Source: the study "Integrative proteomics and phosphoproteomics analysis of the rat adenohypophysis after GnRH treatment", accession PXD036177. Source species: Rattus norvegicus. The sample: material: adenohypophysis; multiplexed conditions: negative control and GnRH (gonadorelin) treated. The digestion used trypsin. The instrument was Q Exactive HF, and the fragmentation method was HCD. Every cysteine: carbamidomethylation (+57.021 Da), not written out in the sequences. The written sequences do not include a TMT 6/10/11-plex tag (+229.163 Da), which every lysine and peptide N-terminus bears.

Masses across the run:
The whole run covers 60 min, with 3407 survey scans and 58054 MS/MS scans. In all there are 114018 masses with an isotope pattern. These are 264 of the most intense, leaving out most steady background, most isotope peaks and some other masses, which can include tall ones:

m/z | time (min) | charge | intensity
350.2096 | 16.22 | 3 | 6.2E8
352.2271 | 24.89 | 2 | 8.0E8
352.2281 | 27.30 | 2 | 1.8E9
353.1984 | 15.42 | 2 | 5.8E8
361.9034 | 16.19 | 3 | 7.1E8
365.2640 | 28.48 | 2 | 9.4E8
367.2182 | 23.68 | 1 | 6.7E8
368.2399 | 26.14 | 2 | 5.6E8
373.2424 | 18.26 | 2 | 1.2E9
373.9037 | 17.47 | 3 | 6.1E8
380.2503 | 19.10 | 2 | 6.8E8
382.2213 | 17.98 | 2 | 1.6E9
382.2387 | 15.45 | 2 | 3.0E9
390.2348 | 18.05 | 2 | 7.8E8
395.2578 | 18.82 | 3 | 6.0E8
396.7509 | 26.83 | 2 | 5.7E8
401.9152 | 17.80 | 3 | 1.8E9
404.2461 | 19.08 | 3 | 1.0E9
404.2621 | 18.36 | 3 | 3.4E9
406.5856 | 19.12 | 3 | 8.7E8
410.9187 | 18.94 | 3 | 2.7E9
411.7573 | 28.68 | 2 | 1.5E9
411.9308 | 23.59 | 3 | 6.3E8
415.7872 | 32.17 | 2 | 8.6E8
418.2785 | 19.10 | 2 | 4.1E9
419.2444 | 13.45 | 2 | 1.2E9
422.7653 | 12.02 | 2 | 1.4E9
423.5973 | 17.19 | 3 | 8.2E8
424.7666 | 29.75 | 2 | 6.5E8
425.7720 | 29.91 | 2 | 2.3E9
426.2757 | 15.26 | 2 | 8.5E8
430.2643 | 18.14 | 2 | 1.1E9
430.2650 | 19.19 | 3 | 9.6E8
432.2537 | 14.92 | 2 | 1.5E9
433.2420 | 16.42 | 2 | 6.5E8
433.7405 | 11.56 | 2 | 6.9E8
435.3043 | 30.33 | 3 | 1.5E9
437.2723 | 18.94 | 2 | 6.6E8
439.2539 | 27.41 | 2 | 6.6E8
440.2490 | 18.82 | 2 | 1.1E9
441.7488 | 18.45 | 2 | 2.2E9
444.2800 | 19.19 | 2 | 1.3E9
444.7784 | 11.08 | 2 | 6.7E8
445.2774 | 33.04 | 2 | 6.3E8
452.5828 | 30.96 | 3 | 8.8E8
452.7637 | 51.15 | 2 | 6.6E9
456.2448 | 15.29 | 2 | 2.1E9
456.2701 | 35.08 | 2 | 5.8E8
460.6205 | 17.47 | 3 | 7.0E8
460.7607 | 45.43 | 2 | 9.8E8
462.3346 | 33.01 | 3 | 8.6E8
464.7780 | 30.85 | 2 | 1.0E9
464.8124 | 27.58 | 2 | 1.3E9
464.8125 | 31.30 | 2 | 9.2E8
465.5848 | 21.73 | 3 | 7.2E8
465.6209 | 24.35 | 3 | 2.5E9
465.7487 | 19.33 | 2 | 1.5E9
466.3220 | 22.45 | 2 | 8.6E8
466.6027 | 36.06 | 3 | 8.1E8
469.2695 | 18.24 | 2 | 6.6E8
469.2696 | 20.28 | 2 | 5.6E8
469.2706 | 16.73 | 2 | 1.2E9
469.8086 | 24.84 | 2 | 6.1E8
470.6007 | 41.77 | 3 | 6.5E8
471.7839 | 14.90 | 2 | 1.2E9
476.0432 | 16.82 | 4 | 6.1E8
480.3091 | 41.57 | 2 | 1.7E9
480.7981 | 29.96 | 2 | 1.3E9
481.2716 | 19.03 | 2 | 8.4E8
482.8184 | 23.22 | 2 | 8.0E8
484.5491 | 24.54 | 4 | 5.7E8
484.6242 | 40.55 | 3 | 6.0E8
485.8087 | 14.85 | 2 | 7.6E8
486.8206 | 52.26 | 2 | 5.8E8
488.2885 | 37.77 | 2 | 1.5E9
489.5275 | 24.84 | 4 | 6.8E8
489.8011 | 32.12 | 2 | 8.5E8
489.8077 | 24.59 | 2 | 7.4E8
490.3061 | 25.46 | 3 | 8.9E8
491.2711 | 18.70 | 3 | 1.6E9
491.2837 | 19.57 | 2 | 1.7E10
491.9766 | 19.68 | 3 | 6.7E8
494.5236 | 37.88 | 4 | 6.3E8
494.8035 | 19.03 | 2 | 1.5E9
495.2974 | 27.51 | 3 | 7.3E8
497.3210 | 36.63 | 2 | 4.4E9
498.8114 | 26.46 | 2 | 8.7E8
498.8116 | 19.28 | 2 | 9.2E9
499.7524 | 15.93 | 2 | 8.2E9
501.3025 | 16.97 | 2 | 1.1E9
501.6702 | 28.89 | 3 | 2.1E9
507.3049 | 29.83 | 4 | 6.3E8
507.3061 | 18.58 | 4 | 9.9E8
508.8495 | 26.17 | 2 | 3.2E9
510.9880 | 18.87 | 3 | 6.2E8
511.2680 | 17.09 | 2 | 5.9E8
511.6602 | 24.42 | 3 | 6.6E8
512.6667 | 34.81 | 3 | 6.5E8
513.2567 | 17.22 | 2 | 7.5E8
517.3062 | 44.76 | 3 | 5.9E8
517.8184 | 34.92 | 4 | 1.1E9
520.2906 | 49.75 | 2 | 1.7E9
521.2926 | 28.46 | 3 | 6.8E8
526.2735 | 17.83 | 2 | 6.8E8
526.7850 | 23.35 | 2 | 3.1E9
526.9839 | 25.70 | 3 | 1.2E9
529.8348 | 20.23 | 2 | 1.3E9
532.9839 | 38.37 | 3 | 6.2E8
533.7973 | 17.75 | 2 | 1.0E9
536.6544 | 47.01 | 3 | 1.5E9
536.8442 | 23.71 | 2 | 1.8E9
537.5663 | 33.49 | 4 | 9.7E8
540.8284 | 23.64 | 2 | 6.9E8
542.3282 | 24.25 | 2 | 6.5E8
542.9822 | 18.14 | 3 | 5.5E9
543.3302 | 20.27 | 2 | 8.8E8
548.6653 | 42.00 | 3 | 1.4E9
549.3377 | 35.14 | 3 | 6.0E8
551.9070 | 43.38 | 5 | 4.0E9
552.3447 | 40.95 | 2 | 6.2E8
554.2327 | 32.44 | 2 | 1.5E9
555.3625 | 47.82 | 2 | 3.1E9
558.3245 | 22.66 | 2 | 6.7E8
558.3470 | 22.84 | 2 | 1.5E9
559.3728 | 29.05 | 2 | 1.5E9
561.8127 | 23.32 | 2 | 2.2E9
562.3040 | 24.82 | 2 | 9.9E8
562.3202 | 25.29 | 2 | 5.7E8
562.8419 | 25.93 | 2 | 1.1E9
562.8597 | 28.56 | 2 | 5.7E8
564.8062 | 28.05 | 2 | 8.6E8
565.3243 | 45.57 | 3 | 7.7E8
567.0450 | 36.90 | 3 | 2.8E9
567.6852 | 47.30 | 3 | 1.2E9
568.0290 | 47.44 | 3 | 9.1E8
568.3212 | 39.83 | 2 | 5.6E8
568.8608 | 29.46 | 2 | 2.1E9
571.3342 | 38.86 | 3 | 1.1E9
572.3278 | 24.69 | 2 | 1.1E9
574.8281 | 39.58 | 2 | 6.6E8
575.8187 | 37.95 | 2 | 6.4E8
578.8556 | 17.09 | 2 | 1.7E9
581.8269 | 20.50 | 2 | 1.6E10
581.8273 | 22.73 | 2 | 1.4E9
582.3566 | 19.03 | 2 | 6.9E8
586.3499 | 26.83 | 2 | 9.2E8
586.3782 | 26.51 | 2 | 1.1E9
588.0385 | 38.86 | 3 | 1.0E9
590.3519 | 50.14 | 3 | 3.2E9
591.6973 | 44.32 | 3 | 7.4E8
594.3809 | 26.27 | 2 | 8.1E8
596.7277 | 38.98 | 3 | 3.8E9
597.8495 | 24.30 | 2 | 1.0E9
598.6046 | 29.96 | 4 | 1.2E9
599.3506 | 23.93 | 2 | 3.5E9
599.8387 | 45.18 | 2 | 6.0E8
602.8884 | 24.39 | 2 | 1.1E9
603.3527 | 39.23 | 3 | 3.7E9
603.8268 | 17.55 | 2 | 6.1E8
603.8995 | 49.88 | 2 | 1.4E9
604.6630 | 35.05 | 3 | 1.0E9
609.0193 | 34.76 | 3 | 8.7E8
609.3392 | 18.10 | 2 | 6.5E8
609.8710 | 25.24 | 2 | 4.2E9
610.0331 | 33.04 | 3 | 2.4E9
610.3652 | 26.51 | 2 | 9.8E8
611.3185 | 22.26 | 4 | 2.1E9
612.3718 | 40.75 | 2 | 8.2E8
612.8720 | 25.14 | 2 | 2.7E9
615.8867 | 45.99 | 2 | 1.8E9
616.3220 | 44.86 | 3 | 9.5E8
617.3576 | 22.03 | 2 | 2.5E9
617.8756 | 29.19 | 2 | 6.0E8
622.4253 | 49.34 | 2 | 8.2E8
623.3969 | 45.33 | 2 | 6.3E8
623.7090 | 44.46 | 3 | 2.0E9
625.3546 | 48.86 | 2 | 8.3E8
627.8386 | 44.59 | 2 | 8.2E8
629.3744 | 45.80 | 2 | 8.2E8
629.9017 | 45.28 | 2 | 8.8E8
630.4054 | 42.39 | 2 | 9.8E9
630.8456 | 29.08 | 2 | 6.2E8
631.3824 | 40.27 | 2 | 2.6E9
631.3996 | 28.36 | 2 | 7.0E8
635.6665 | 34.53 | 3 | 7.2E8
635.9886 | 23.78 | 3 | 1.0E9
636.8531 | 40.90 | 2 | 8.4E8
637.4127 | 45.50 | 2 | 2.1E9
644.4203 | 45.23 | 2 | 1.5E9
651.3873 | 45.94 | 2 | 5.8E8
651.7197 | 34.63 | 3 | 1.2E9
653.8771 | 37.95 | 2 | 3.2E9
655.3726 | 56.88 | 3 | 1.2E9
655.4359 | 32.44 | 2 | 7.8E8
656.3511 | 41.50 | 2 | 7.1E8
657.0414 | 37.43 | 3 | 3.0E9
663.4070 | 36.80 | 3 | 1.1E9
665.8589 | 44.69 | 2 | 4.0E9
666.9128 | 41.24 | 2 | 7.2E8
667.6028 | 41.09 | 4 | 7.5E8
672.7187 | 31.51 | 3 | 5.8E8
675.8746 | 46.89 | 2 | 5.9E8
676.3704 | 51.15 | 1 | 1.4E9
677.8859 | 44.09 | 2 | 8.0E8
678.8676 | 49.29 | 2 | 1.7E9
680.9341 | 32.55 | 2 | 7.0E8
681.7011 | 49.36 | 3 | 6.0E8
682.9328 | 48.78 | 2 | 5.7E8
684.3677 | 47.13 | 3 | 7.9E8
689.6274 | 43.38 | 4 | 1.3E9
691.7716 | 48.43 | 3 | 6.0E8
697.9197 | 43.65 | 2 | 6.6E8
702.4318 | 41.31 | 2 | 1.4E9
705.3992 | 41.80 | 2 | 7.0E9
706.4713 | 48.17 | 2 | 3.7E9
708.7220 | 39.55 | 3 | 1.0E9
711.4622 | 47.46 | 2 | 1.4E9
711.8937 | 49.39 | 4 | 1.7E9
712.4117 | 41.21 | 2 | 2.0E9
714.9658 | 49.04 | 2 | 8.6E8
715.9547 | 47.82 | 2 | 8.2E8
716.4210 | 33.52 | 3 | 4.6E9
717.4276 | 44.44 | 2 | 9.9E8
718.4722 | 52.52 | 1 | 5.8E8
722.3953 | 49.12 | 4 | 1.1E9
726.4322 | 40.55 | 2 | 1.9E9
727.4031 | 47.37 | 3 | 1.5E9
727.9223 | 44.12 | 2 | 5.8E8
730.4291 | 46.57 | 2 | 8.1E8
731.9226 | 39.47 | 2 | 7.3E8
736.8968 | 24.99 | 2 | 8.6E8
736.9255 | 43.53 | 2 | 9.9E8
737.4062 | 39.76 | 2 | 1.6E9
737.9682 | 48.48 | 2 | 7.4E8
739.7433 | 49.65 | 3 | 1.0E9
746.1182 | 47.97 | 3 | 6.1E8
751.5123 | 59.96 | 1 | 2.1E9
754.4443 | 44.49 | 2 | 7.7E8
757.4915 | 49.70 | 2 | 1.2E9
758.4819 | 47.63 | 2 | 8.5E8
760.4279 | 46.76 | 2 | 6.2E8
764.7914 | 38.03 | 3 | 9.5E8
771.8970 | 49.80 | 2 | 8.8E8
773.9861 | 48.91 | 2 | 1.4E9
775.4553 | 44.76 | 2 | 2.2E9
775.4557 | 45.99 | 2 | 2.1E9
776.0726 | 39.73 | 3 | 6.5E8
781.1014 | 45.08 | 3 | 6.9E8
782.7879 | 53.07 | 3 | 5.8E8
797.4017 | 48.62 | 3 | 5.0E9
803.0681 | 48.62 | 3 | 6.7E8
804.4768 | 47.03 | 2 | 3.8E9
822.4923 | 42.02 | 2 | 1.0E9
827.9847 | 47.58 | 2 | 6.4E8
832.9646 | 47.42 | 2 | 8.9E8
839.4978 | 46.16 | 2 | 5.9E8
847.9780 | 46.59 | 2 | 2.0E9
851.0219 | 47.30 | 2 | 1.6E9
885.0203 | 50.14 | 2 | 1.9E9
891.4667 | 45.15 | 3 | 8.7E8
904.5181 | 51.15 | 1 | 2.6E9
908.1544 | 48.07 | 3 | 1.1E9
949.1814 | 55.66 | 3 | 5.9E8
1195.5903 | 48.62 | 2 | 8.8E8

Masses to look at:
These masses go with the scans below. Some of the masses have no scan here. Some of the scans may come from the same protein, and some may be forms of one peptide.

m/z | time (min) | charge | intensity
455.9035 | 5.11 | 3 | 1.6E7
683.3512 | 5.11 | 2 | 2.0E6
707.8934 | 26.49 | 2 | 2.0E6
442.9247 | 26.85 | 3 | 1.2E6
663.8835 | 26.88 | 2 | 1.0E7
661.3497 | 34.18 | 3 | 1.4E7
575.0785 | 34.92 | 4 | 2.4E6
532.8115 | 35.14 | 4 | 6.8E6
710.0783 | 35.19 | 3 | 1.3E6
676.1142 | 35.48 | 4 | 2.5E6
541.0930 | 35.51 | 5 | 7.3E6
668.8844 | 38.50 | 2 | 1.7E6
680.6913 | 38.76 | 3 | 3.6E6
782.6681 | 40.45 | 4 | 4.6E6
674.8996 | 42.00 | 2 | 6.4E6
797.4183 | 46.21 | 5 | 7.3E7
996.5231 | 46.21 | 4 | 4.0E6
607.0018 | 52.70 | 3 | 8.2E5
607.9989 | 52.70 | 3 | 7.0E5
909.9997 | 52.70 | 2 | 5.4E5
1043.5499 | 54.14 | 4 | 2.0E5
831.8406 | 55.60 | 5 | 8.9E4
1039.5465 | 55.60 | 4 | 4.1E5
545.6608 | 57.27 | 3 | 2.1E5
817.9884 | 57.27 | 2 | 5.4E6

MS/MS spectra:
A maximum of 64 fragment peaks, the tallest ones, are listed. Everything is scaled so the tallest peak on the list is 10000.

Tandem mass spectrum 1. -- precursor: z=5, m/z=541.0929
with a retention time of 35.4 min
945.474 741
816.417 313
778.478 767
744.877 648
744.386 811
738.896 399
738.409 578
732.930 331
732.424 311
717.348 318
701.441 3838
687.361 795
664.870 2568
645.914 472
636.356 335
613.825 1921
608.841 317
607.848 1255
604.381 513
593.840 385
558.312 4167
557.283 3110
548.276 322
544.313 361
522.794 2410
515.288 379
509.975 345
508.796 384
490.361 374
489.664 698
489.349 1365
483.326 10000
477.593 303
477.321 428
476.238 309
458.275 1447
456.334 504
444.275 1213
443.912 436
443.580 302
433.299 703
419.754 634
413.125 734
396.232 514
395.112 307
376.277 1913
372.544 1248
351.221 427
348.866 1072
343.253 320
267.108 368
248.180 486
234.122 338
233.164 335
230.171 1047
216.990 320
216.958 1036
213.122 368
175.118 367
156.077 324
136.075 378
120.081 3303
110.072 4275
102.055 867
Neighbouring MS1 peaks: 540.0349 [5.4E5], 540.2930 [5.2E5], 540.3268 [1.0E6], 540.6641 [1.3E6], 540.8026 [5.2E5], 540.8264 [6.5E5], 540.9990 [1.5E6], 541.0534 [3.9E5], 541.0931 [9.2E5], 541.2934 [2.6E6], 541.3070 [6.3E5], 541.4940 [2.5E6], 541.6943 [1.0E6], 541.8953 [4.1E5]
Fragment assignments: 102.055 E immonium | 110.072 H immonium | 120.081 F immonium | 230.171 intact tag | 267.108 int HE | 343.253 b1 | 348.866 b7^3 | 351.221 y4^2 | 372.544 b8^3 | 376.277 y1 | 413.125 int CDH | 419.754 y5^2 | 443.580 b10^3 | 443.912 b10^3 M+1 | 456.334 b2 | 458.275 b6^2 | 522.794 b7^2 | 548.276 y7-H2O^2 | 557.283 y7^2 | 558.312 b8^2 | 607.848 b9^2 | 613.825 y8^2 | 664.870 b10^2 | 687.361 y9^2 | 701.441 y4 | 738.409 b11^2 | 744.386 y10^2 | 778.478 b5
Best candidate: IIHGQHEAVNFICDHPDIK
Reliability: 0.99
Next best: none

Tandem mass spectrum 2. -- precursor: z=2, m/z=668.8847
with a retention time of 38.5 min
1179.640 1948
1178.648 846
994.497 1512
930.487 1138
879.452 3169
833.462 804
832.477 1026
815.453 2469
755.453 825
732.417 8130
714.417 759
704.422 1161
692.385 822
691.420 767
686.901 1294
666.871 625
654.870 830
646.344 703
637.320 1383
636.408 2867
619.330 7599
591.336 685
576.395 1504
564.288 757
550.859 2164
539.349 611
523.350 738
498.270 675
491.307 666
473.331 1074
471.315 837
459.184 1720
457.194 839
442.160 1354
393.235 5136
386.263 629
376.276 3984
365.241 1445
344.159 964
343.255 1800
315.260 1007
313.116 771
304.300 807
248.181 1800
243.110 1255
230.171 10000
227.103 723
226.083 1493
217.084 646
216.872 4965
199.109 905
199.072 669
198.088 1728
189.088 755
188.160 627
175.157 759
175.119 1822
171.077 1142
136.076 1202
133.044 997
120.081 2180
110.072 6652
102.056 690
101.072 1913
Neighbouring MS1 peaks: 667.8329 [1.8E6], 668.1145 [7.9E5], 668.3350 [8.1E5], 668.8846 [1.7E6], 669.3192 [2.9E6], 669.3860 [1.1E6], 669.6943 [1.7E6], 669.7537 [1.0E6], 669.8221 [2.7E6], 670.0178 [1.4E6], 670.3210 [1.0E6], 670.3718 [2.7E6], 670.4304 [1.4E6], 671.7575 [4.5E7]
Fragment assignments: 230.171 intact tag | 315.260 a1 | 343.255 b1 | 376.276 y1 | 576.395 y3 | 646.344 b4 | 691.420 y4
Best candidate: LGMDDLSK
Reliability: 0.90
Next best: none

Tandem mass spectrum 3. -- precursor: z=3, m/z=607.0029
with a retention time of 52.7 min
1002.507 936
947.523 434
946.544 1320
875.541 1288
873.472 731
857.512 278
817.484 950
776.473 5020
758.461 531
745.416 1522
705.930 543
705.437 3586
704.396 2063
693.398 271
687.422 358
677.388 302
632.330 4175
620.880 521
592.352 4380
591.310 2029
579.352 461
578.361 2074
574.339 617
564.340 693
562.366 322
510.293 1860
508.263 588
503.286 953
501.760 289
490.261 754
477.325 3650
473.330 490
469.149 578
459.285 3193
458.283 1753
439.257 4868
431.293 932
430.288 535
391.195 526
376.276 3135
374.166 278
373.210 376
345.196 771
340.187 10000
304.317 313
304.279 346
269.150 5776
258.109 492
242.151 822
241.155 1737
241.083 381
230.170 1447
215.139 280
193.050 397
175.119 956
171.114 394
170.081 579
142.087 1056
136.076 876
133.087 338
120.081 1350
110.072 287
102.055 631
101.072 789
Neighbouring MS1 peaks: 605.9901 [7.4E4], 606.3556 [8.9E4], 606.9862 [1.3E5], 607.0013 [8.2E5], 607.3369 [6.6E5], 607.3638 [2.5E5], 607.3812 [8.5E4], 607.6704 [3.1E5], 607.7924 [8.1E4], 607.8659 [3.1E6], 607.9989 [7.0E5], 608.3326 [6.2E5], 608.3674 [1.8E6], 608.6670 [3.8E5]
Fragment assignments: 101.072 Q immonium | 102.055 E immonium | 175.119 y1 | 230.170 intact tag | 374.166 y3-NH3 | 391.195 y3 | 490.261 y4 | 503.286 b3 | 591.310 y5 | 632.330 b4 | 704.396 y6 | 745.416 b5 | 817.484 y7 | 873.472 b6 | 1002.507 b7
Best candidate: AMAELQELLTVSER
Reliability: 0.99
Next best: none

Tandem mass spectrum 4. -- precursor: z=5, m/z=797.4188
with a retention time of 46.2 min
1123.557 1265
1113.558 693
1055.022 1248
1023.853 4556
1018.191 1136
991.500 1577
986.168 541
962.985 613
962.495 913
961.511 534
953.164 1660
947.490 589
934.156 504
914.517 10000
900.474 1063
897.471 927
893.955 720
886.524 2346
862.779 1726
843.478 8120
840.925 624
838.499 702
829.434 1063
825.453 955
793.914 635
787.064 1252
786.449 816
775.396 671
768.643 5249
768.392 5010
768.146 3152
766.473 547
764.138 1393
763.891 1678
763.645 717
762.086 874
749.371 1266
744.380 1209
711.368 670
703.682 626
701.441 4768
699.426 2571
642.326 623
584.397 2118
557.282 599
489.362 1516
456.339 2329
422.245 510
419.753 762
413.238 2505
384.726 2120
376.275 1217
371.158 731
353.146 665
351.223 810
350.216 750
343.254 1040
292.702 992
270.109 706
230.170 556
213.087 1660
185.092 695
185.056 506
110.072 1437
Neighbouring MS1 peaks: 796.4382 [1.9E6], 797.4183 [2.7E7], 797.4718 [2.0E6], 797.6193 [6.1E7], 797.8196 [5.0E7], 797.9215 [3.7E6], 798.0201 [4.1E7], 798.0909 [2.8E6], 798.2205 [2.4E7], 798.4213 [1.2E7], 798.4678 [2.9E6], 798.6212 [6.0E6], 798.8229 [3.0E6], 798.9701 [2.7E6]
Compared with scan 1, the neutral mass is about 1281.63 Da heavier. Recurring here: scan 1's b1, b2, y1, y4, y4^2, y5^2, y7^2 and y10^2.
Fragment assignments: 110.072 H immonium | 185.092 int PD-CO | 213.087 int PD | 230.170 intact tag | 270.109 int PDG | 343.254 b1 | 351.223 y4^2 | 371.158 int PDGT | 376.275 y1 | 419.753 y5^2 | 456.339 b2 | 489.362 y2 | 557.282 y7^2 | 584.397 b3 | 699.426 b4 | 701.441 y4 | 703.682 y16^3 | 744.380 y10^2 | 749.371 y17^3 | 786.449 b5 | 787.064 y18^3 | 793.914 y11^2 | 829.434 y12^2 | 838.499 y5 | 843.478 b6 | 862.779 y20^3 | 886.524 a7 | 893.955 y13^2 | 900.474 y21^3 | 914.517 b7 | 934.156 y22^3 | 953.164 y23^3 | 991.500 y24^3 | 1023.853 y25^3 | 1055.022 y16^2 | 1113.558 y7 | 1123.557 y17^2
Best candidate: LLQDSGAPDGTLNIIHGQHEAVNFICDHPDIK
Reliability: 0.99
Next best: none

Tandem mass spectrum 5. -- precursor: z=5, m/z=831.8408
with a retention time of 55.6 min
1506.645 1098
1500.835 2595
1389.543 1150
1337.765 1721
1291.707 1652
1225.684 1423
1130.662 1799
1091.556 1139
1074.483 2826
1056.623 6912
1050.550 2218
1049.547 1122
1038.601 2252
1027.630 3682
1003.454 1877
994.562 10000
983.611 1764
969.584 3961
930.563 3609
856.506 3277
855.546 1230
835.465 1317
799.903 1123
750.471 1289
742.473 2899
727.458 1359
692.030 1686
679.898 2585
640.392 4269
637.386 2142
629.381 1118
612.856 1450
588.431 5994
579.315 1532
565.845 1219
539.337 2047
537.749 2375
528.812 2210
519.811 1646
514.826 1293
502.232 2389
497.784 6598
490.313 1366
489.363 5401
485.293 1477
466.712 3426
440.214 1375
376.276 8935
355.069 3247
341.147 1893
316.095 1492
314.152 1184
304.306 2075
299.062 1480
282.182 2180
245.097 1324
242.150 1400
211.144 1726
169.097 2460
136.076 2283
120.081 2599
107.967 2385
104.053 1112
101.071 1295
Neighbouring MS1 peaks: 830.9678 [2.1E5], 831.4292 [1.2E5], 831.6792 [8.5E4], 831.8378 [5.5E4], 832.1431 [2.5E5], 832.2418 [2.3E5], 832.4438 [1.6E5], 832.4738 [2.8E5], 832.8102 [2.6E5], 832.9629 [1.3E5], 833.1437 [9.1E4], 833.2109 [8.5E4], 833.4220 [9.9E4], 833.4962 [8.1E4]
Fragment assignments: 101.071 Q immonium | 104.053 M immonium | 120.081 F immonium | 341.147 int PDQ | 376.276 y1 | 440.214 int PDQV | 489.363 y2 | 588.431 y3 | 679.898 y10^2 | 1003.454 b8 | 1027.630 y7 | 1074.483 b9 | 1506.645 b13
Best candidate: ETGDQDGAAMDSVPLISPLDVSQLQPSFPDQVVIK
Reliability: 0.60
Next best: none

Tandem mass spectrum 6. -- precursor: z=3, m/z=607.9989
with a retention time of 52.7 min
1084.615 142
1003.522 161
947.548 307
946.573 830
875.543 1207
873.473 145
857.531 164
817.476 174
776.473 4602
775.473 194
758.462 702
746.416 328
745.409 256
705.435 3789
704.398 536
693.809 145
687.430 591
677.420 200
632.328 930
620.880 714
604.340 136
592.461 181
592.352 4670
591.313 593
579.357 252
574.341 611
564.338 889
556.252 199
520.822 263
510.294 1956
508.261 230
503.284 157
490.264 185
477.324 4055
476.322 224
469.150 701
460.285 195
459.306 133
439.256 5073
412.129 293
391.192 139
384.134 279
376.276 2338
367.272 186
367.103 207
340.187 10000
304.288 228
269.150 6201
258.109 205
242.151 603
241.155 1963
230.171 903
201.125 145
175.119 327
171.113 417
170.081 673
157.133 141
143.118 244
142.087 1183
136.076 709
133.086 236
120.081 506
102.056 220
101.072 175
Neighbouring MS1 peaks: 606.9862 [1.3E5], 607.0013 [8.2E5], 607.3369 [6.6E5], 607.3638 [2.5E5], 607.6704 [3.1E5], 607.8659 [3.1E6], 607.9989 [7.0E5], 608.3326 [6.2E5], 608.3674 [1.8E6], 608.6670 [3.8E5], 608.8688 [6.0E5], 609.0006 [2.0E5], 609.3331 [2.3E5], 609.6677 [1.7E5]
Fragment assignments: 101.072 Q immonium | 102.056 E immonium | 175.119 y1 | 230.171 intact tag | 391.192 y3 | 490.264 y4 | 503.284 b3 | 591.313 y5 | 632.328 b4 | 704.398 y6 | 745.409 b5 | 746.416 b5 M+1 | 817.476 y7 | 873.473 b6
Best candidate: AMAELQELLTVSER as its M+3 isotope
Reliability: 0.70
Next best: AMAELQ(deam)ELLTVSER as its M+2 isotope, 0.15

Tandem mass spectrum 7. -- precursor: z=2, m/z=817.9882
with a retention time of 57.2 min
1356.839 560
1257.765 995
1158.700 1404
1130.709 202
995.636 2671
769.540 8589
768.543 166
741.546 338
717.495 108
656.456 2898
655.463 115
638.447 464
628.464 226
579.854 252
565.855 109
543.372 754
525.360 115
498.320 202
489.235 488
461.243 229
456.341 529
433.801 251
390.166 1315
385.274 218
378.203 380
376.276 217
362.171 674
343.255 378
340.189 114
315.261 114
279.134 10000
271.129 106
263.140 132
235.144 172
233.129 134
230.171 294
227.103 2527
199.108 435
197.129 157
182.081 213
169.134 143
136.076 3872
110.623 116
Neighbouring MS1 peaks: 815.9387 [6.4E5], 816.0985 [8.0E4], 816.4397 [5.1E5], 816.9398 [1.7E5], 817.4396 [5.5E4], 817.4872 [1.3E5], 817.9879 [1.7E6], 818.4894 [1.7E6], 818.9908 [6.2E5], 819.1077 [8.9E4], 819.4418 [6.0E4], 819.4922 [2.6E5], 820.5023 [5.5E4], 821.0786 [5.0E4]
Fragment assignments: 136.076 Y immonium | 169.134 int VP-CO | 182.081 y1 | 197.129 int VP | 199.108 int PE-CO | 227.103 int PE | 230.171 intact tag | 235.144 int YV-CO | 263.140 int YV | 279.134 y2 | 315.261 a1 | 340.189 int LPE | 343.255 b1 | 378.203 y3 | 390.166 int PEY | 456.341 b2 | 489.235 int PEYV | 525.360 b3-H2O | 543.372 b3 | 628.464 a4 | 638.447 b4-H2O | 656.456 b4 | 741.546 a5 | 769.540 b5 | 995.636 b7 | 1130.709 a8 | 1158.700 b8 | 1257.765 b9 | 1356.839 b10
Best candidate: LLSLLPEYVVPY
Reliability: 0.99
Next best: none

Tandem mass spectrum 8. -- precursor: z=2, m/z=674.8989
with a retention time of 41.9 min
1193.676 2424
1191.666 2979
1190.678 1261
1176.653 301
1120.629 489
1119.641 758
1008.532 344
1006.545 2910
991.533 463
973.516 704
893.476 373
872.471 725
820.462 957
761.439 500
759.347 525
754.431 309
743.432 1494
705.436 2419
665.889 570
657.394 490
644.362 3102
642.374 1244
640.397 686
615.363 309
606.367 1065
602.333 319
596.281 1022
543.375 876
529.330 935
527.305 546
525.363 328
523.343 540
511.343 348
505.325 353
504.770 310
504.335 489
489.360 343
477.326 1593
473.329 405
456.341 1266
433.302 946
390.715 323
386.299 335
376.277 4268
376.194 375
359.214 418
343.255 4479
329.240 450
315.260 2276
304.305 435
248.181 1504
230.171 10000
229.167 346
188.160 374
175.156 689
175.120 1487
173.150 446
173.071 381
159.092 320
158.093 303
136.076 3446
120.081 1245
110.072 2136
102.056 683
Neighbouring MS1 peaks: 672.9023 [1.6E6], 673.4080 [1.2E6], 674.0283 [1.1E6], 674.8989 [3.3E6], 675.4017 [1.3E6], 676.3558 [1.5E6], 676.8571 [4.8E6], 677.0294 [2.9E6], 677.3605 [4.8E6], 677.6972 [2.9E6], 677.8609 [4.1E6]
Fragment assignments: 102.056 E immonium | 159.092 W immonium | 230.171 intact tag | 315.260 a1 | 343.255 b1 | 376.277 y1 | 477.326 y2 | 529.330 b2 | 606.367 y3 | 644.362 b3 | 665.889 parent-H2O^2 | 705.436 y4 | 743.432 b4 | 820.462 y5 | 872.471 b5 | 973.516 b6 | 1006.545 y6
Best candidate: IWDVETK
Reliability: 0.99
Next best: none

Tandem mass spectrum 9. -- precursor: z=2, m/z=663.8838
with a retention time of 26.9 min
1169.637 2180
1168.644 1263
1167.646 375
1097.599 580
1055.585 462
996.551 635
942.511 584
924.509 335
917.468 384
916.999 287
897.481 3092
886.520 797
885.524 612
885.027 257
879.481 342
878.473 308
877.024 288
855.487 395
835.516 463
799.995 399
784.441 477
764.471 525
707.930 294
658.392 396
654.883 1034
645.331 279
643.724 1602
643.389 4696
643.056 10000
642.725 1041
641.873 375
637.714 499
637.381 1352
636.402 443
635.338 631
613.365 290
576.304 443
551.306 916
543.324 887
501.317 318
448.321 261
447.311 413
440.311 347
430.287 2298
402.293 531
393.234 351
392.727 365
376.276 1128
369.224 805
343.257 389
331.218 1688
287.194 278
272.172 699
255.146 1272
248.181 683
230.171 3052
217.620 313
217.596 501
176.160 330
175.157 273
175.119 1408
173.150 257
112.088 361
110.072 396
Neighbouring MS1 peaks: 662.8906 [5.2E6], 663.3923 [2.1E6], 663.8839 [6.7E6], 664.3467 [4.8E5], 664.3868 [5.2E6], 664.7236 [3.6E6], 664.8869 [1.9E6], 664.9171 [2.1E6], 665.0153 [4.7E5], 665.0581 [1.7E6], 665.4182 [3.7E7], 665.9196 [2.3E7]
Fragment assignments: 112.088 R-NH3 immonium | 175.119 y1 | 230.171 intact tag | 255.146 y2-NH3 | 272.172 y2 | 331.218 b1 | 402.293 a2 | 430.287 b2 | 543.324 y5 | 654.883 parent-H2O^2 | 784.441 b5 | 897.481 y8 | 924.509 b7-H2O | 942.511 b7 | 996.551 y9
Best candidate: TVPQEASLPR
Reliability: 0.99
Next best: none

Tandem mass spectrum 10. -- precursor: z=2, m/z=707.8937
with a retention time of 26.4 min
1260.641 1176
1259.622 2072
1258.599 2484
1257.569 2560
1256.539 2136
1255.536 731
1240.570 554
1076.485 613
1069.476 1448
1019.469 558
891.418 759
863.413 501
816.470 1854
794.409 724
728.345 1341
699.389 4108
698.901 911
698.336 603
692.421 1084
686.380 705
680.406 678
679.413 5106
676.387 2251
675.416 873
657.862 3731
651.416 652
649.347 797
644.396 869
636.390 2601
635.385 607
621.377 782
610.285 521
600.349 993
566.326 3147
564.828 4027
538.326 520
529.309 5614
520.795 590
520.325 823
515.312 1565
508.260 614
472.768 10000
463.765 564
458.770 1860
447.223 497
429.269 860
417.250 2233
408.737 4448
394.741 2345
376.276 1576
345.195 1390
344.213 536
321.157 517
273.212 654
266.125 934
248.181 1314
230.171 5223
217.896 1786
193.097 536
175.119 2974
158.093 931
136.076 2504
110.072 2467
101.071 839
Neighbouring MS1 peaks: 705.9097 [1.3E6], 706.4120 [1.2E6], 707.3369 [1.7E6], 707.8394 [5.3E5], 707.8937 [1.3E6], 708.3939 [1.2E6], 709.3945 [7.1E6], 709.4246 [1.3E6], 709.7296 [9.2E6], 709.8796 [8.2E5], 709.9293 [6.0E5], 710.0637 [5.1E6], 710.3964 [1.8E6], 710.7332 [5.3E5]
Fragment assignments: 136.076 Y immonium | 230.171 intact tag | 376.276 y1 | 394.741 y6-NH3^2 | 447.223 b2 | 520.325 y3 | 610.285 b3 | 621.377 y4 | 692.421 y5 | 699.389 parent-NH3^2 | 794.409 b5
Best candidate: GCYLATGSK
Reliability: 0.90
Next best: none

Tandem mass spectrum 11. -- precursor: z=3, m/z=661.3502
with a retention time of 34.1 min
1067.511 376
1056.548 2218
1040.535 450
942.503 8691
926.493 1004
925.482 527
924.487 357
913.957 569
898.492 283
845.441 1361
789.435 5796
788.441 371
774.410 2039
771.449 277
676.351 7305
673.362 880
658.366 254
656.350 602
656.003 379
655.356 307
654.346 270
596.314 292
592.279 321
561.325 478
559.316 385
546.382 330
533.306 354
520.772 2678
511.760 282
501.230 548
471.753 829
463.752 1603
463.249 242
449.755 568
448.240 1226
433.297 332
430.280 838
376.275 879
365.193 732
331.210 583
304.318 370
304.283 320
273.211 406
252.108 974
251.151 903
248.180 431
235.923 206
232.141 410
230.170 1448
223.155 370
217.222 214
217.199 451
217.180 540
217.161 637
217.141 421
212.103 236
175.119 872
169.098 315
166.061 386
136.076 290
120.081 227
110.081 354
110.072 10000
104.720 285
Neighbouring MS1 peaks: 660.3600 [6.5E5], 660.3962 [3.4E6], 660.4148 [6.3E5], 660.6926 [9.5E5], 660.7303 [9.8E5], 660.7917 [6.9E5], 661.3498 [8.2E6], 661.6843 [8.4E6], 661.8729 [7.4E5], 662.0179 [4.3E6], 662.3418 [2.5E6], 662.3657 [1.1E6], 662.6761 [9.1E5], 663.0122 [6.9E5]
Fragment assignments: 110.072 H immonium | 169.098 int PA | 175.119 y1 | 212.103 int NP | 223.155 int IH-CO | 230.170 intact tag | 232.141 y2 | 251.151 int IH | 252.108 int HN | 331.210 y3 | 365.193 int IHN | 430.280 y4 | 448.240 b1 | 463.752 b5^2 | 471.753 y9^2 | 511.760 b6-H2O^2 | 520.772 b6^2 | 559.316 y5 | 561.325 b2 | 673.362 y6 | 676.351 b3 | 774.410 y7 | 789.435 b4 | 845.441 y8 | 924.487 y9-H2O | 925.482 y9-NH3 | 926.493 b5 | 942.503 y9 | 1040.535 b6 | 1056.548 y10
Best candidate: W(diox)IDIHNPATNEVVGR
Reliability: 0.90
Next best: none

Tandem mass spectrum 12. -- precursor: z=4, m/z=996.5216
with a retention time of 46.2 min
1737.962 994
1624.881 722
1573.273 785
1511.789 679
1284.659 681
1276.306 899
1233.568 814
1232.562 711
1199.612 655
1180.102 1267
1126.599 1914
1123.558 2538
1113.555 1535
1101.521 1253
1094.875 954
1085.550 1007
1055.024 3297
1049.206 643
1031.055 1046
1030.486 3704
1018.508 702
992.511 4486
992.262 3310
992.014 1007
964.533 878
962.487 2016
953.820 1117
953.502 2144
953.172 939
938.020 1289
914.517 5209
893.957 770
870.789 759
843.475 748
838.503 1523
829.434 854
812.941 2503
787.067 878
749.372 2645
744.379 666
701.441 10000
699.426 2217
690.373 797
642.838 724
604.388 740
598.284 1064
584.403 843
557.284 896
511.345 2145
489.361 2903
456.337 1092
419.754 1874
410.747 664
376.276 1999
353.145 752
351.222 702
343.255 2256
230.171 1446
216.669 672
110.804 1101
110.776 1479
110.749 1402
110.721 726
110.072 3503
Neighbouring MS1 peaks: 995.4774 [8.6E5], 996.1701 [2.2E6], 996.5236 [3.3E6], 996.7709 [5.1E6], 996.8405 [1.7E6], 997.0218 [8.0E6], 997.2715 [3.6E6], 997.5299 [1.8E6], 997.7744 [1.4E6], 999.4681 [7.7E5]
The same neutral mass as scan 4, in a different charge state and at about the same time. Shared peaks include scan 4's y10^2, y12^2, y13^2, y16^2, y17^2, y17^3, y18^3 and y23^3.
Fragment assignments: 110.072 H immonium | 230.171 intact tag | 343.255 b1 | 351.222 y4^2 | 376.276 y1 | 410.747 y5-H2O^2 | 419.754 y5^2 | 456.337 b2 | 489.361 y2 | 557.284 y7^2 | 584.403 b3 | 598.284 int PDGTLN | 604.388 y3 | 699.426 b4 | 701.441 y4 | 744.379 y10^2 | 749.372 y17^3 | 787.067 y18^3 | 829.434 y12^2 | 838.503 y5 | 843.475 b6 | 870.789 b23^3 | 893.957 y13^2 | 914.517 b7 | 938.020 b16^2 | 953.172 y23^3 | 953.502 y23^3 M+1 | 962.487 y14^2 | 992.014 parent-H2O^4 | 992.262 parent-NH3^4 | 992.511 parent-NH3^4 M+1 | 1049.206 b27^3 | 1055.024 y16^2 | 1094.875 b28^3 | 1113.555 y7 | 1123.558 y17^2 | 1126.599 b9 | 1180.102 y18^2 | 1284.659 b11 | 1511.789 b13 | 1573.273 b27^2 | 1624.881 b14 | 1737.962 b15
Best candidate: LLQDSGAPDGTLNIIHGQHEAVNFICDHPDIK
Reliability: 0.99
Next best: none

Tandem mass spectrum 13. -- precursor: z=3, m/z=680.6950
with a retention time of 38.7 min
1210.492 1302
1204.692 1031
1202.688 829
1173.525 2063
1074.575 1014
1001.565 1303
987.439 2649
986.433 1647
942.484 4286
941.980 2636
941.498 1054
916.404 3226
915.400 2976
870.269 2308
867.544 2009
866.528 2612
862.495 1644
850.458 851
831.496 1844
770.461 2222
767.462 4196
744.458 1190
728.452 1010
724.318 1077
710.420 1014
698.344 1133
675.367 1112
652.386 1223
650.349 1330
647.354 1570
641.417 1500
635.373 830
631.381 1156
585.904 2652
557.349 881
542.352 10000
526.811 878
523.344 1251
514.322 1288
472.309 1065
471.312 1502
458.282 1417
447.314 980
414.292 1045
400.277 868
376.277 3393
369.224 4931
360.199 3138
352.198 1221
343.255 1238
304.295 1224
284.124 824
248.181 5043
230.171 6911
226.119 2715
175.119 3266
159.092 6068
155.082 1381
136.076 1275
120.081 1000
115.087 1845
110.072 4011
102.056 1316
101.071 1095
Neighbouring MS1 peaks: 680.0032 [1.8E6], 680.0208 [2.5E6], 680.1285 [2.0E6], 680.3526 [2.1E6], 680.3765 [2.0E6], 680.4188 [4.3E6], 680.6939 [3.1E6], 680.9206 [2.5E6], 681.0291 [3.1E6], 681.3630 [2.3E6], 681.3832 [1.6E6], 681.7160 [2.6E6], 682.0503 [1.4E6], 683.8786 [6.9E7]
Fragment assignments: 101.071 Q immonium | 102.056 E immonium | 159.092 W immonium | 175.119 y1 | 230.171 intact tag | 352.198 y3-NH3 | 369.224 y3 | 400.277 b2 | 471.312 b3 | 542.352 b4 | 698.344 y6 | 767.462 b6 | 866.528 b7 | 915.400 y8 | 916.404 y8 M+1 | 986.433 y9 | 987.439 y9 M+1
Best candidate: VAAAPQVWAGCAEEPPR as its M+2 isotope
Reliability: 0.90
Next best: none

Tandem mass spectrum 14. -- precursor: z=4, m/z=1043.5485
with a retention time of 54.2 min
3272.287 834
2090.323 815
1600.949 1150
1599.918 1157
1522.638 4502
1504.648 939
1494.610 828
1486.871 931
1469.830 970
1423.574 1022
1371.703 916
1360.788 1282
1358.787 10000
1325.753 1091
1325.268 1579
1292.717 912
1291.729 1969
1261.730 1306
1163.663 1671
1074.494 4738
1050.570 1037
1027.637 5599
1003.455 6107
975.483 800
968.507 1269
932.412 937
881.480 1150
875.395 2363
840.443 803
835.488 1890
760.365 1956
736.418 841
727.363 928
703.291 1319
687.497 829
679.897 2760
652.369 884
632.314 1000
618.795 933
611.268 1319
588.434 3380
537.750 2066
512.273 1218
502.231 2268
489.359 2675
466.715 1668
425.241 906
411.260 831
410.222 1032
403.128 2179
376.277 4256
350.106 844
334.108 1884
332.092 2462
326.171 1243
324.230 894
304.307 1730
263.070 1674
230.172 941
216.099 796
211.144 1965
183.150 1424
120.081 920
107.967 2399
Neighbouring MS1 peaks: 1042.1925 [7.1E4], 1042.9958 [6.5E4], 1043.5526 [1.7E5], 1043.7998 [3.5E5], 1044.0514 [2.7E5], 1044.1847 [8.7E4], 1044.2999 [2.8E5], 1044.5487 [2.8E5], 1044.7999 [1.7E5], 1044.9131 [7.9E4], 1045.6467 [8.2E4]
Fragment assignments: 120.081 F immonium | 183.150 int PL-CO | 211.144 int PL | 216.099 int SQ | 230.172 intact tag | 263.070 int M(ox)D | 324.230 int PLI | 326.171 int PLD | 334.108 int AM(ox)D | 376.277 y1 | 411.260 int PLIS | 425.241 int PLDV | 489.359 y2 | 512.273 int PLDVS | 588.434 y3 | 632.314 b4 | 652.369 int PDQVVI | 679.897 y10^2 | 687.497 y4 | 760.365 b5 | 875.395 b6 | 932.412 b7 | 1003.455 b8 | 1027.637 y7 | 1074.494 b9 | 1163.663 y19^2 | 1261.730 y9 | 1325.268 y22^2 | 1358.787 y10 | 1423.574 b12 | 1469.830 y11-NH3 | 1486.871 y11 | 1504.648 b13-H2O | 1522.638 b13 | 1599.918 y12
Best candidate: ETGDQDGAAM(ox)DSVPLISPLDVSQLQPSFPDQVVIK
Reliability: 0.99
Next best: none

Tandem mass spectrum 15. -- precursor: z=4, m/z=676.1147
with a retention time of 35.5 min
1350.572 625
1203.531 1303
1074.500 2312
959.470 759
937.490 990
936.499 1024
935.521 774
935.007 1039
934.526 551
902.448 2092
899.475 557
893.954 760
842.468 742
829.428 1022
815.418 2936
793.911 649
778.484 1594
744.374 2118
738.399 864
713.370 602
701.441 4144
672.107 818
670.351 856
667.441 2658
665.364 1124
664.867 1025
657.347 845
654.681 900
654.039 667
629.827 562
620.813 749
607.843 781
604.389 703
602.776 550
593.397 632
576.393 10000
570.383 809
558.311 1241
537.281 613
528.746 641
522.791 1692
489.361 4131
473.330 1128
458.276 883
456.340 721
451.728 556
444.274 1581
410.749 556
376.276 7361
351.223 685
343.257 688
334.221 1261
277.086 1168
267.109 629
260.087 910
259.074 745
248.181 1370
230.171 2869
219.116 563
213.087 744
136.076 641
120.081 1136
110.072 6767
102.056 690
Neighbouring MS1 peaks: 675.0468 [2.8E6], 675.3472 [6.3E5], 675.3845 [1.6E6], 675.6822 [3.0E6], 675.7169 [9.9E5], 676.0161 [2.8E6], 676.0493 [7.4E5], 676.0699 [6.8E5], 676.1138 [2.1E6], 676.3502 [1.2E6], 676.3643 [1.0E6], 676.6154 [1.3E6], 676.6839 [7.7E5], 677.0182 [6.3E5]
The same neutral mass as scan 1, in a different charge state and at about the same time. The peaks in common include that scan's b8^2, b9^2, b10^2, b11^2, y1, y4, y4^2 and y10^2.
Fragment assignments: 102.056 E immonium | 110.072 H immonium | 120.081 F immonium | 213.087 int PD | 230.171 intact tag | 267.109 int HE | 343.257 b1 | 351.223 y4^2 | 376.276 y1 | 410.749 y5-H2O^2 | 456.340 b2 | 458.276 b6^2 | 489.361 y2 | 522.791 b7^2 | 558.311 b8^2 | 593.397 b3 | 604.389 y3 | 607.843 b9^2 | 664.867 b10^2 | 665.364 b10^2 M+1 | 701.441 y4 | 738.399 b11^2 | 744.374 y10^2 | 778.484 b5 | 793.911 y11^2 | 829.428 y12^2 | 893.954 y13^2 | 935.521 y6-H2O | 936.499 y6-NH3
Best candidate: IIHGQHEAVNFICDHPDIK
Reliability: 0.99
Next best: none

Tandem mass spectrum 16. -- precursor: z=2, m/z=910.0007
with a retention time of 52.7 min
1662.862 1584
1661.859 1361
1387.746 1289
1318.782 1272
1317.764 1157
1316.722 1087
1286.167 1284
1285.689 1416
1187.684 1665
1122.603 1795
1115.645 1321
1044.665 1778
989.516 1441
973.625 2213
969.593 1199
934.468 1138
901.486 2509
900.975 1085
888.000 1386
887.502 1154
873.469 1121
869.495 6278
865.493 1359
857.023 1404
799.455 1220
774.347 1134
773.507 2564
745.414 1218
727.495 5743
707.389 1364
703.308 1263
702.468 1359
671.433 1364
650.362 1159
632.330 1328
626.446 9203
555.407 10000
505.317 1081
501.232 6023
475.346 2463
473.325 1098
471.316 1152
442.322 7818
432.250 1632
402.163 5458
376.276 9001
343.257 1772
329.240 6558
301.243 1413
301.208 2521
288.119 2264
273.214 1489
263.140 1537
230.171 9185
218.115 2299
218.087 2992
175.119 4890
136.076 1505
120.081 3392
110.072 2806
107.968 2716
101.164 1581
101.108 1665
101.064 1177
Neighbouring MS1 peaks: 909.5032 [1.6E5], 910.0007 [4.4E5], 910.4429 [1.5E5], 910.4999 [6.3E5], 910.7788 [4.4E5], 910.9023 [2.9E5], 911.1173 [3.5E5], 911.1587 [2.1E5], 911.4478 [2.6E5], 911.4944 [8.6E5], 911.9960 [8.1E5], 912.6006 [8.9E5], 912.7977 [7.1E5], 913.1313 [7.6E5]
Same neutral mass as scan 3, in a different charge state and at about the same time. The peaks in common include scan 3's b4, b5, b6 and y1.
Fragment assignments: 175.119 y1 | 230.171 intact tag | 273.214 a1 | 301.208 b1 | 432.250 b2 | 632.330 b4 | 745.414 b5 | 873.469 b6 | 901.486 parent-NH3^2 | 1316.722 y11 | 1387.746 y12
Best candidate: AMAELQELLTVSER
Reliability: 0.90
Next best: none

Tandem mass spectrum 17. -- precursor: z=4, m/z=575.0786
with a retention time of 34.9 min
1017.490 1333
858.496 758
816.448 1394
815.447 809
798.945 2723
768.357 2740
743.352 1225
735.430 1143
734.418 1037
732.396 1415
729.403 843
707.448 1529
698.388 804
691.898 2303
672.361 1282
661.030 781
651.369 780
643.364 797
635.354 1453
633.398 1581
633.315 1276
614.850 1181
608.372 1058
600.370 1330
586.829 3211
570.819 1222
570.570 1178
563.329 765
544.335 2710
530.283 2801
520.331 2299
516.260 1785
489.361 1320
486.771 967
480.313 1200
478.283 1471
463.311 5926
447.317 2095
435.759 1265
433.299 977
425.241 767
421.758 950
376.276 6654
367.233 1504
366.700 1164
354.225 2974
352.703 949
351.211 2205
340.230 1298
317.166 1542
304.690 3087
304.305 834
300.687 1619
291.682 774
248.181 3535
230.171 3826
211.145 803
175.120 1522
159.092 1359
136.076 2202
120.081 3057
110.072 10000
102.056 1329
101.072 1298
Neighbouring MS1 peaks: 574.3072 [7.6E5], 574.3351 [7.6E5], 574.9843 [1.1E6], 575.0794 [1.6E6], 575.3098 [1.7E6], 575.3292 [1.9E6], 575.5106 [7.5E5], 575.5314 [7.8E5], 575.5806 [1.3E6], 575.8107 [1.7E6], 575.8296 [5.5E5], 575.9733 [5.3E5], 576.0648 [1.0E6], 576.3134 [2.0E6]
Fragment assignments: 102.056 E immonium | 110.072 H immonium | 230.171 intact tag | 291.682 y3-H2O^2 | 300.687 y3^2 | 351.211 y4^2 | 376.276 y1 | 425.241 int PLVD | 463.311 y2 | 486.771 b6^2 | 530.283 b7^2 | 563.329 y8^2 | 570.570 parent-H2O^4 | 570.819 parent-NH3^4 | 586.829 b8^2 | 600.370 y3 | 635.354 b9^2 | 691.898 b10^2 | 798.945 b12^2 | 816.448 y5
Best candidate: RETNLESLPLVDTHSK
Reliability: 0.99
Next best: none

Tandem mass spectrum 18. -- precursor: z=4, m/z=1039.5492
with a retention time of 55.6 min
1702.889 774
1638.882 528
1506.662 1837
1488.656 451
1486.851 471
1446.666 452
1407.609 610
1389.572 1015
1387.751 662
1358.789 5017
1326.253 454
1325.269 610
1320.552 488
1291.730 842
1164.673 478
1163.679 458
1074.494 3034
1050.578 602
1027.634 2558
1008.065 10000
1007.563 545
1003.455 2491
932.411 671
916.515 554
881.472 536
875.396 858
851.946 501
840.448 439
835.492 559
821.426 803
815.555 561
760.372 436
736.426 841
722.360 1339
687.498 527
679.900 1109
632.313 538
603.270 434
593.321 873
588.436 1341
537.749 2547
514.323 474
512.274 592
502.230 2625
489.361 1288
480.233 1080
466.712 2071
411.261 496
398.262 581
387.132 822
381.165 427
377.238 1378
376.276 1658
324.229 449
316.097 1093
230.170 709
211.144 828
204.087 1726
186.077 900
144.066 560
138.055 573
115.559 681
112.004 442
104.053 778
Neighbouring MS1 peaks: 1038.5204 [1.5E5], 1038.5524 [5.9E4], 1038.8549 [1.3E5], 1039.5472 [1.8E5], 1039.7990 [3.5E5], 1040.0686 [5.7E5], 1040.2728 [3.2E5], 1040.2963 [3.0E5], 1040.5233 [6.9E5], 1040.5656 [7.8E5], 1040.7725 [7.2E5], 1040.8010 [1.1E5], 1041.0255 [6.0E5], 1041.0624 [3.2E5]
Against scan 14, the neutral mass is about 16.00 Da lighter. The peaks in common include scan 14's y2, y3, y4, y7, y10, y10^2, y11 and y22^2. Shifted by that mass: scan 14's b13 to 1506.662.
Fragment assignments: 104.053 M immonium | 230.170 intact tag | 324.229 int PLI | 376.276 y1 | 411.261 int PLIS | 489.361 y2 | 512.274 int PLDVS | 514.323 y7^2 | 588.436 y3 | 632.313 b4 | 679.900 y10^2 | 687.498 y4 | 760.372 b5 | 815.555 y5 | 875.396 b6 | 932.411 b7 | 1003.455 b8 | 1027.634 y7 | 1074.494 b9 | 1320.552 b11 | 1325.269 y22^2 | 1358.789 y10 | 1389.572 b12-H2O | 1407.609 b12 | 1486.851 y11 | 1488.656 b13-H2O | 1506.662 b13
Best candidate: ETGDQDGAAMDSVPLISPLDVSQLQPSFPDQVVIK
Reliability: 0.99
Next best: none

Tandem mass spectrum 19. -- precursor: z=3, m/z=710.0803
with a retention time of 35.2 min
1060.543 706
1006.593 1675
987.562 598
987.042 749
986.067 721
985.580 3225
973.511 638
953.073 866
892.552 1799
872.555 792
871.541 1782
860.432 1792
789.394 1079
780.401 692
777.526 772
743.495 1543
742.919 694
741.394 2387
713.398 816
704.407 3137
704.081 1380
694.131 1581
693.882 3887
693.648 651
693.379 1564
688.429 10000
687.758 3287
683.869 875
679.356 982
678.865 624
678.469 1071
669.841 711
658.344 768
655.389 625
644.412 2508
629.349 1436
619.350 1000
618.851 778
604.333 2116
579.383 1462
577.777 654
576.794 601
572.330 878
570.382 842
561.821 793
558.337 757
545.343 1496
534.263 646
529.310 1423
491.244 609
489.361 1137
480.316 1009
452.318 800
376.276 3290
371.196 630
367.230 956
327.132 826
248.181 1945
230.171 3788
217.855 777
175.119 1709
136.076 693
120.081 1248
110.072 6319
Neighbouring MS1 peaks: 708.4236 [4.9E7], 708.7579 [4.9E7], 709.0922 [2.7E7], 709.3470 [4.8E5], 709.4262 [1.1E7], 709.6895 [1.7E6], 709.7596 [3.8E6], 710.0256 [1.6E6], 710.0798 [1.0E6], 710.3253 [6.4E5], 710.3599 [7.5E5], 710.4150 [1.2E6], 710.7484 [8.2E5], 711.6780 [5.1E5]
Fragment assignments: 110.072 H immonium | 175.119 y1 | 230.171 intact tag | 367.230 b1 | 452.318 a2 | 480.316 b2 | 545.343 y5 | 561.821 y10^2 | 572.330 b8^2 | 579.383 b3 | 618.851 y11^2 | 619.350 y11^2 M+1 | 629.349 b9^2 | 644.412 y6 | 693.379 b10^2 | 704.081 parent-H2O^3 | 704.407 parent-NH3^3 | 742.919 b11^2 | 777.526 b5 | 871.541 y8 | 892.552 b6 | 985.580 y9 | 1006.593 b7
Best candidate: HLVVVDNHNQVVGLVTR
Reliability: 0.99
Next best: none

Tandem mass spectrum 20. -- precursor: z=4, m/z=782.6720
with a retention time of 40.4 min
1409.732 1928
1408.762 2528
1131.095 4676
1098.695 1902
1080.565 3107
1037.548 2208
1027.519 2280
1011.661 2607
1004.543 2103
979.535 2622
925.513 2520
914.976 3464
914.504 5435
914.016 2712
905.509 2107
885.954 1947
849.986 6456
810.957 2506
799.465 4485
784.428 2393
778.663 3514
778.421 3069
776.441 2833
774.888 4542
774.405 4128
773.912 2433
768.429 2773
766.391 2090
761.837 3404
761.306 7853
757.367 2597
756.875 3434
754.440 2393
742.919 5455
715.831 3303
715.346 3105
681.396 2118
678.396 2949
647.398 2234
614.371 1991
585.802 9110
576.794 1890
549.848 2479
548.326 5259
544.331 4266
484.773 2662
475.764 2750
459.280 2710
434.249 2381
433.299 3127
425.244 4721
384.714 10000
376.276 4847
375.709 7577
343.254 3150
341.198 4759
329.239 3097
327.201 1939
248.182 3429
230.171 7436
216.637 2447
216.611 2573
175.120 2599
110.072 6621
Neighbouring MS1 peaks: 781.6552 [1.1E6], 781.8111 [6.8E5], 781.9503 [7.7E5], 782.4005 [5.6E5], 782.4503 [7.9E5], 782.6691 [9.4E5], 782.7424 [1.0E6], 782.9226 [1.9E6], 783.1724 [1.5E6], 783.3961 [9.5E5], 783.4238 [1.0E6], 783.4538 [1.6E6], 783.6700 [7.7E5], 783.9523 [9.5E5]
Fragment assignments: 110.072 H immonium | 175.120 y1 | 230.171 intact tag | 341.198 b5^2 | 375.709 b6-H2O^2 | 384.714 b6^2 | 425.244 b7-H2O^2 | 434.249 b7^2 | 475.764 b8-H2O^2 | 484.773 b8^2 | 544.331 b4 | 549.848 y8^2 | 576.794 b10-H2O^2 | 585.802 b10^2 | 614.371 y9^2 | 678.396 y10^2 | 681.396 b5 | 715.346 b12^2 | 742.919 y11^2 | 756.875 b13-H2O^2 | 757.367 b13-NH3^2 | 768.429 b6 | 778.421 parent-NH3^4 | 799.465 y12^2 | 849.986 y13^2 | 905.509 y14-NH3^2 | 914.016 y14^2 | 979.535 y15^2 | 1011.661 y7 | 1080.565 y17^2 | 1098.695 y8 | 1131.095 y18^2
Best candidate: GGISHSVTSDMQTIEQESPTLAKPR
Reliability: 0.99
Next best: none

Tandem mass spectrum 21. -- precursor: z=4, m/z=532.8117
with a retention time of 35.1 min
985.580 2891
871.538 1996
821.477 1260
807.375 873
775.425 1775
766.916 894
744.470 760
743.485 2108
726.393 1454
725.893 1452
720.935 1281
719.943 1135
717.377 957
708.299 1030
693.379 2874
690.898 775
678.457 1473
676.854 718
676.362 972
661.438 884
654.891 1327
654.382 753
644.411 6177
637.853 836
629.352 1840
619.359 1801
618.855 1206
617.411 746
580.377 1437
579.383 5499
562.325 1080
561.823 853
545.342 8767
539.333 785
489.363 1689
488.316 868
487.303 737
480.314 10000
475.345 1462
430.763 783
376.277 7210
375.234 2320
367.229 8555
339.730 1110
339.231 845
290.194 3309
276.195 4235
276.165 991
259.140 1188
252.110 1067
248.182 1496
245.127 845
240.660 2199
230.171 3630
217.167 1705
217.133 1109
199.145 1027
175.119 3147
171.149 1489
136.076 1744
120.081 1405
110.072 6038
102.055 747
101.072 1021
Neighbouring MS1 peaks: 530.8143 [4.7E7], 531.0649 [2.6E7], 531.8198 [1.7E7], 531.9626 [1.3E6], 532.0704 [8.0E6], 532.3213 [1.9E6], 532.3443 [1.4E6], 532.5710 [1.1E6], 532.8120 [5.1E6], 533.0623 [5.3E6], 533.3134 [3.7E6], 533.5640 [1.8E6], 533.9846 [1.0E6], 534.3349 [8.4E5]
The same neutral mass as scan 19, in a different charge state and at about the same time. The peaks in common include scan 19's b9^2, b10^2, y1, y5, y6, y8, y9 and y10^2.
Fragment assignments: 101.072 Q immonium | 110.072 H immonium | 171.149 int VV-CO | 175.119 y1 | 199.145 int VV | 230.171 intact tag | 240.660 b2^2 | 252.110 int NH | 259.140 y2-NH3 | 276.165 y2 | 290.194 b3^2 | 339.231 a1 | 339.730 b4^2 | 367.229 b1 | 375.234 y3 | 480.314 b2 | 488.316 y4 | 545.342 y5 | 561.823 y10^2 | 562.325 y10^2 M+1 | 579.383 b3 | 629.352 b9^2 | 644.411 y6 | 676.362 y12^2 | 678.457 b4 | 693.379 b10^2 | 717.377 y13-NH3^2 | 725.893 y13^2 | 726.393 y13^2 M+1 | 743.485 y7 | 766.916 y14-NH3^2 | 775.425 y14^2 | 871.538 y8 | 985.580 y9
Best candidate: HLVVVDNHNQVVGLVTR
Reliability: 0.99
Next best: none

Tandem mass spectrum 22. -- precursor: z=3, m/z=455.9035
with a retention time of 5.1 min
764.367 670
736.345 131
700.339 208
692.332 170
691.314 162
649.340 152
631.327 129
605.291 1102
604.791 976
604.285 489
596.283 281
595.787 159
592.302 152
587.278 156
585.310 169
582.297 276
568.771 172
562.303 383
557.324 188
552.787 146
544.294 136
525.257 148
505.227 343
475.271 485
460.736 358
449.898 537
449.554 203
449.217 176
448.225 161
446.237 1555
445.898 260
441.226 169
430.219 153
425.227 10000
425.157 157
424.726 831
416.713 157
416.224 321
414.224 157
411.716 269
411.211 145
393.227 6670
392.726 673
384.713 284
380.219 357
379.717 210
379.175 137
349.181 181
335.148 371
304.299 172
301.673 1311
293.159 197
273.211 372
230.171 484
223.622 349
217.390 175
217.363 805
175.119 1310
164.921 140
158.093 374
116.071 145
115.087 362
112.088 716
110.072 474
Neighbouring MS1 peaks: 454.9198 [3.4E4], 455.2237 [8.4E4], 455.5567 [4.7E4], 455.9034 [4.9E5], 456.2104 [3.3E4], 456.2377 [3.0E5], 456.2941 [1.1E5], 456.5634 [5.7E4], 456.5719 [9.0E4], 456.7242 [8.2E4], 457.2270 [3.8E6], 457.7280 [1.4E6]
Fragment assignments: 112.088 R-NH3 immonium | 158.093 y1-NH3 | 175.119 y1 | 223.622 y4^2 | 230.171 intact tag | 293.159 y5-NH3^2 | 301.673 y5^2 | 349.181 y3 | 446.237 y4 | 449.898 parent-H2O^3 | 460.736 b7^2 | 475.271 b3 | 525.257 y10^2 | 544.294 b4-H2O | 552.787 b9^2 | 562.303 b4 | 585.310 y5-NH3 | 587.278 b10-H2O^2 | 596.283 b10^2 | 631.327 b5-H2O | 649.340 b5 | 700.339 y6-NH3 | 764.367 b6
Best candidate: STGSSDRPSSR
Reliability: 0.99
Next best: none

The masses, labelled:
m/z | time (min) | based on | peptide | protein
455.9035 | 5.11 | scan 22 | STGSSDRPSSR | Arfgap3
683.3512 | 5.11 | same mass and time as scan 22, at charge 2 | STGSSDRPSSR | Arfgap3
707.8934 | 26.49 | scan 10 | GCYLATGSK | Gemin5
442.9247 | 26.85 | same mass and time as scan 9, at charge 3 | TVPQEASLPR | Clcn7
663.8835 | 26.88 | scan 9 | TVPQEASLPR | Clcn7
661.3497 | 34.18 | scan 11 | W(diox)IDIHNPATNEVVGR | Aldh6a1
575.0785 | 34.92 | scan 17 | RETNLESLPLVDTHSK | Vim
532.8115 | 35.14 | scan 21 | HLVVVDNHNQVVGLVTR | Clcn7
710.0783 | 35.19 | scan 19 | HLVVVDNHNQVVGLVTR | Clcn7
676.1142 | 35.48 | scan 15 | IIHGQHEAVNFICDHPDIK | Aldh6a1
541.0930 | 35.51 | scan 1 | IIHGQHEAVNFICDHPDIK | Aldh6a1
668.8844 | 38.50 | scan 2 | LGMDDLSK | Pds5b
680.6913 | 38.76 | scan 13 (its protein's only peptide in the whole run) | VAAAPQVWAGCAEEPPR as its M+2 isotope | Dbn1 (rests on one peptide)
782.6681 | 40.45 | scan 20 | GGISHSVTSDMQTIEQESPTLAKPR | Arfgap3
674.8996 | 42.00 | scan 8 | IWDVETK | Gemin5
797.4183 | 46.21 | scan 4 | LLQDSGAPDGTLNIIHGQHEAVNFICDHPDIK | Aldh6a1
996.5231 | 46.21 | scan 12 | LLQDSGAPDGTLNIIHGQHEAVNFICDHPDIK | Aldh6a1
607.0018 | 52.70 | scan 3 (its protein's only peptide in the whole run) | AMAELQELLTVSER | Kdm5a (rests on one peptide)
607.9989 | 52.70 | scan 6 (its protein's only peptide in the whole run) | AMAELQELLTVSER as its M+3 isotope (uncertain) | Kdm5a, if the peptide is right (rests on one peptide)
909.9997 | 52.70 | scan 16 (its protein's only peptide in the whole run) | AMAELQELLTVSER | Kdm5a (rests on one peptide)
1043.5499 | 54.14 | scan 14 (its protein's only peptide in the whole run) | ETGDQDGAAM(ox)DSVPLISPLDVSQLQPSFPDQVVIK | Caly (rests on one peptide)
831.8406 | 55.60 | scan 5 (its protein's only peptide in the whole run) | ETGDQDGAAMDSVPLISPLDVSQLQPSFPDQVVIK (uncertain) | Caly, if the peptide is right (rests on one peptide)
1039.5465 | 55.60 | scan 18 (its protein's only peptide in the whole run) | ETGDQDGAAMDSVPLISPLDVSQLQPSFPDQVVIK | Caly (rests on one peptide)
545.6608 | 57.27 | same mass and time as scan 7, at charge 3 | LLSLLPEYVVPY | Pds5b (or a close relative)
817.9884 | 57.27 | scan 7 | LLSLLPEYVVPY | Pds5b (or a close relative)

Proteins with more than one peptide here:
- Scans 1, 4, 11, 12 and 15: 3 peptides of Methylmalonate-semialdehyde/malonate-semialdehyde dehydrogenase [acylating], mitochondrial (Aldh6a1, Q02253). These scans cover residues 56-70 and 224-255 of its 535 residues.
- Scans 2 and 7: 2 peptides of Sister chromatid cohesion protein PDS5 homolog B (Pds5b, Q6TRW4). These scans cover residues 983-994 and 1229-1236 of its 1447 residues. 1 of the peptides could also come from a close relative.
- Scans 8 and 10: 2 peptides of Gem-associated protein 5 (Gemin5, D3ZGD0). These scans cover residues 93-99 and 239-247 of its 1498 residues.
- Scans 9, 19 and 21: 2 peptides of H(+)/Cl(-) exchange transporter 7 (Clcn7, P51799). These scans cover residues 745-754 and 766-782 of its 803 residues.
- Scans 20 and 22: 2 peptides of ADP-ribosylation factor GTPase-activating protein 3 (Arfgap3, Q4KLN7). These scans cover residues 315-339 and 402-412 of its 525 residues.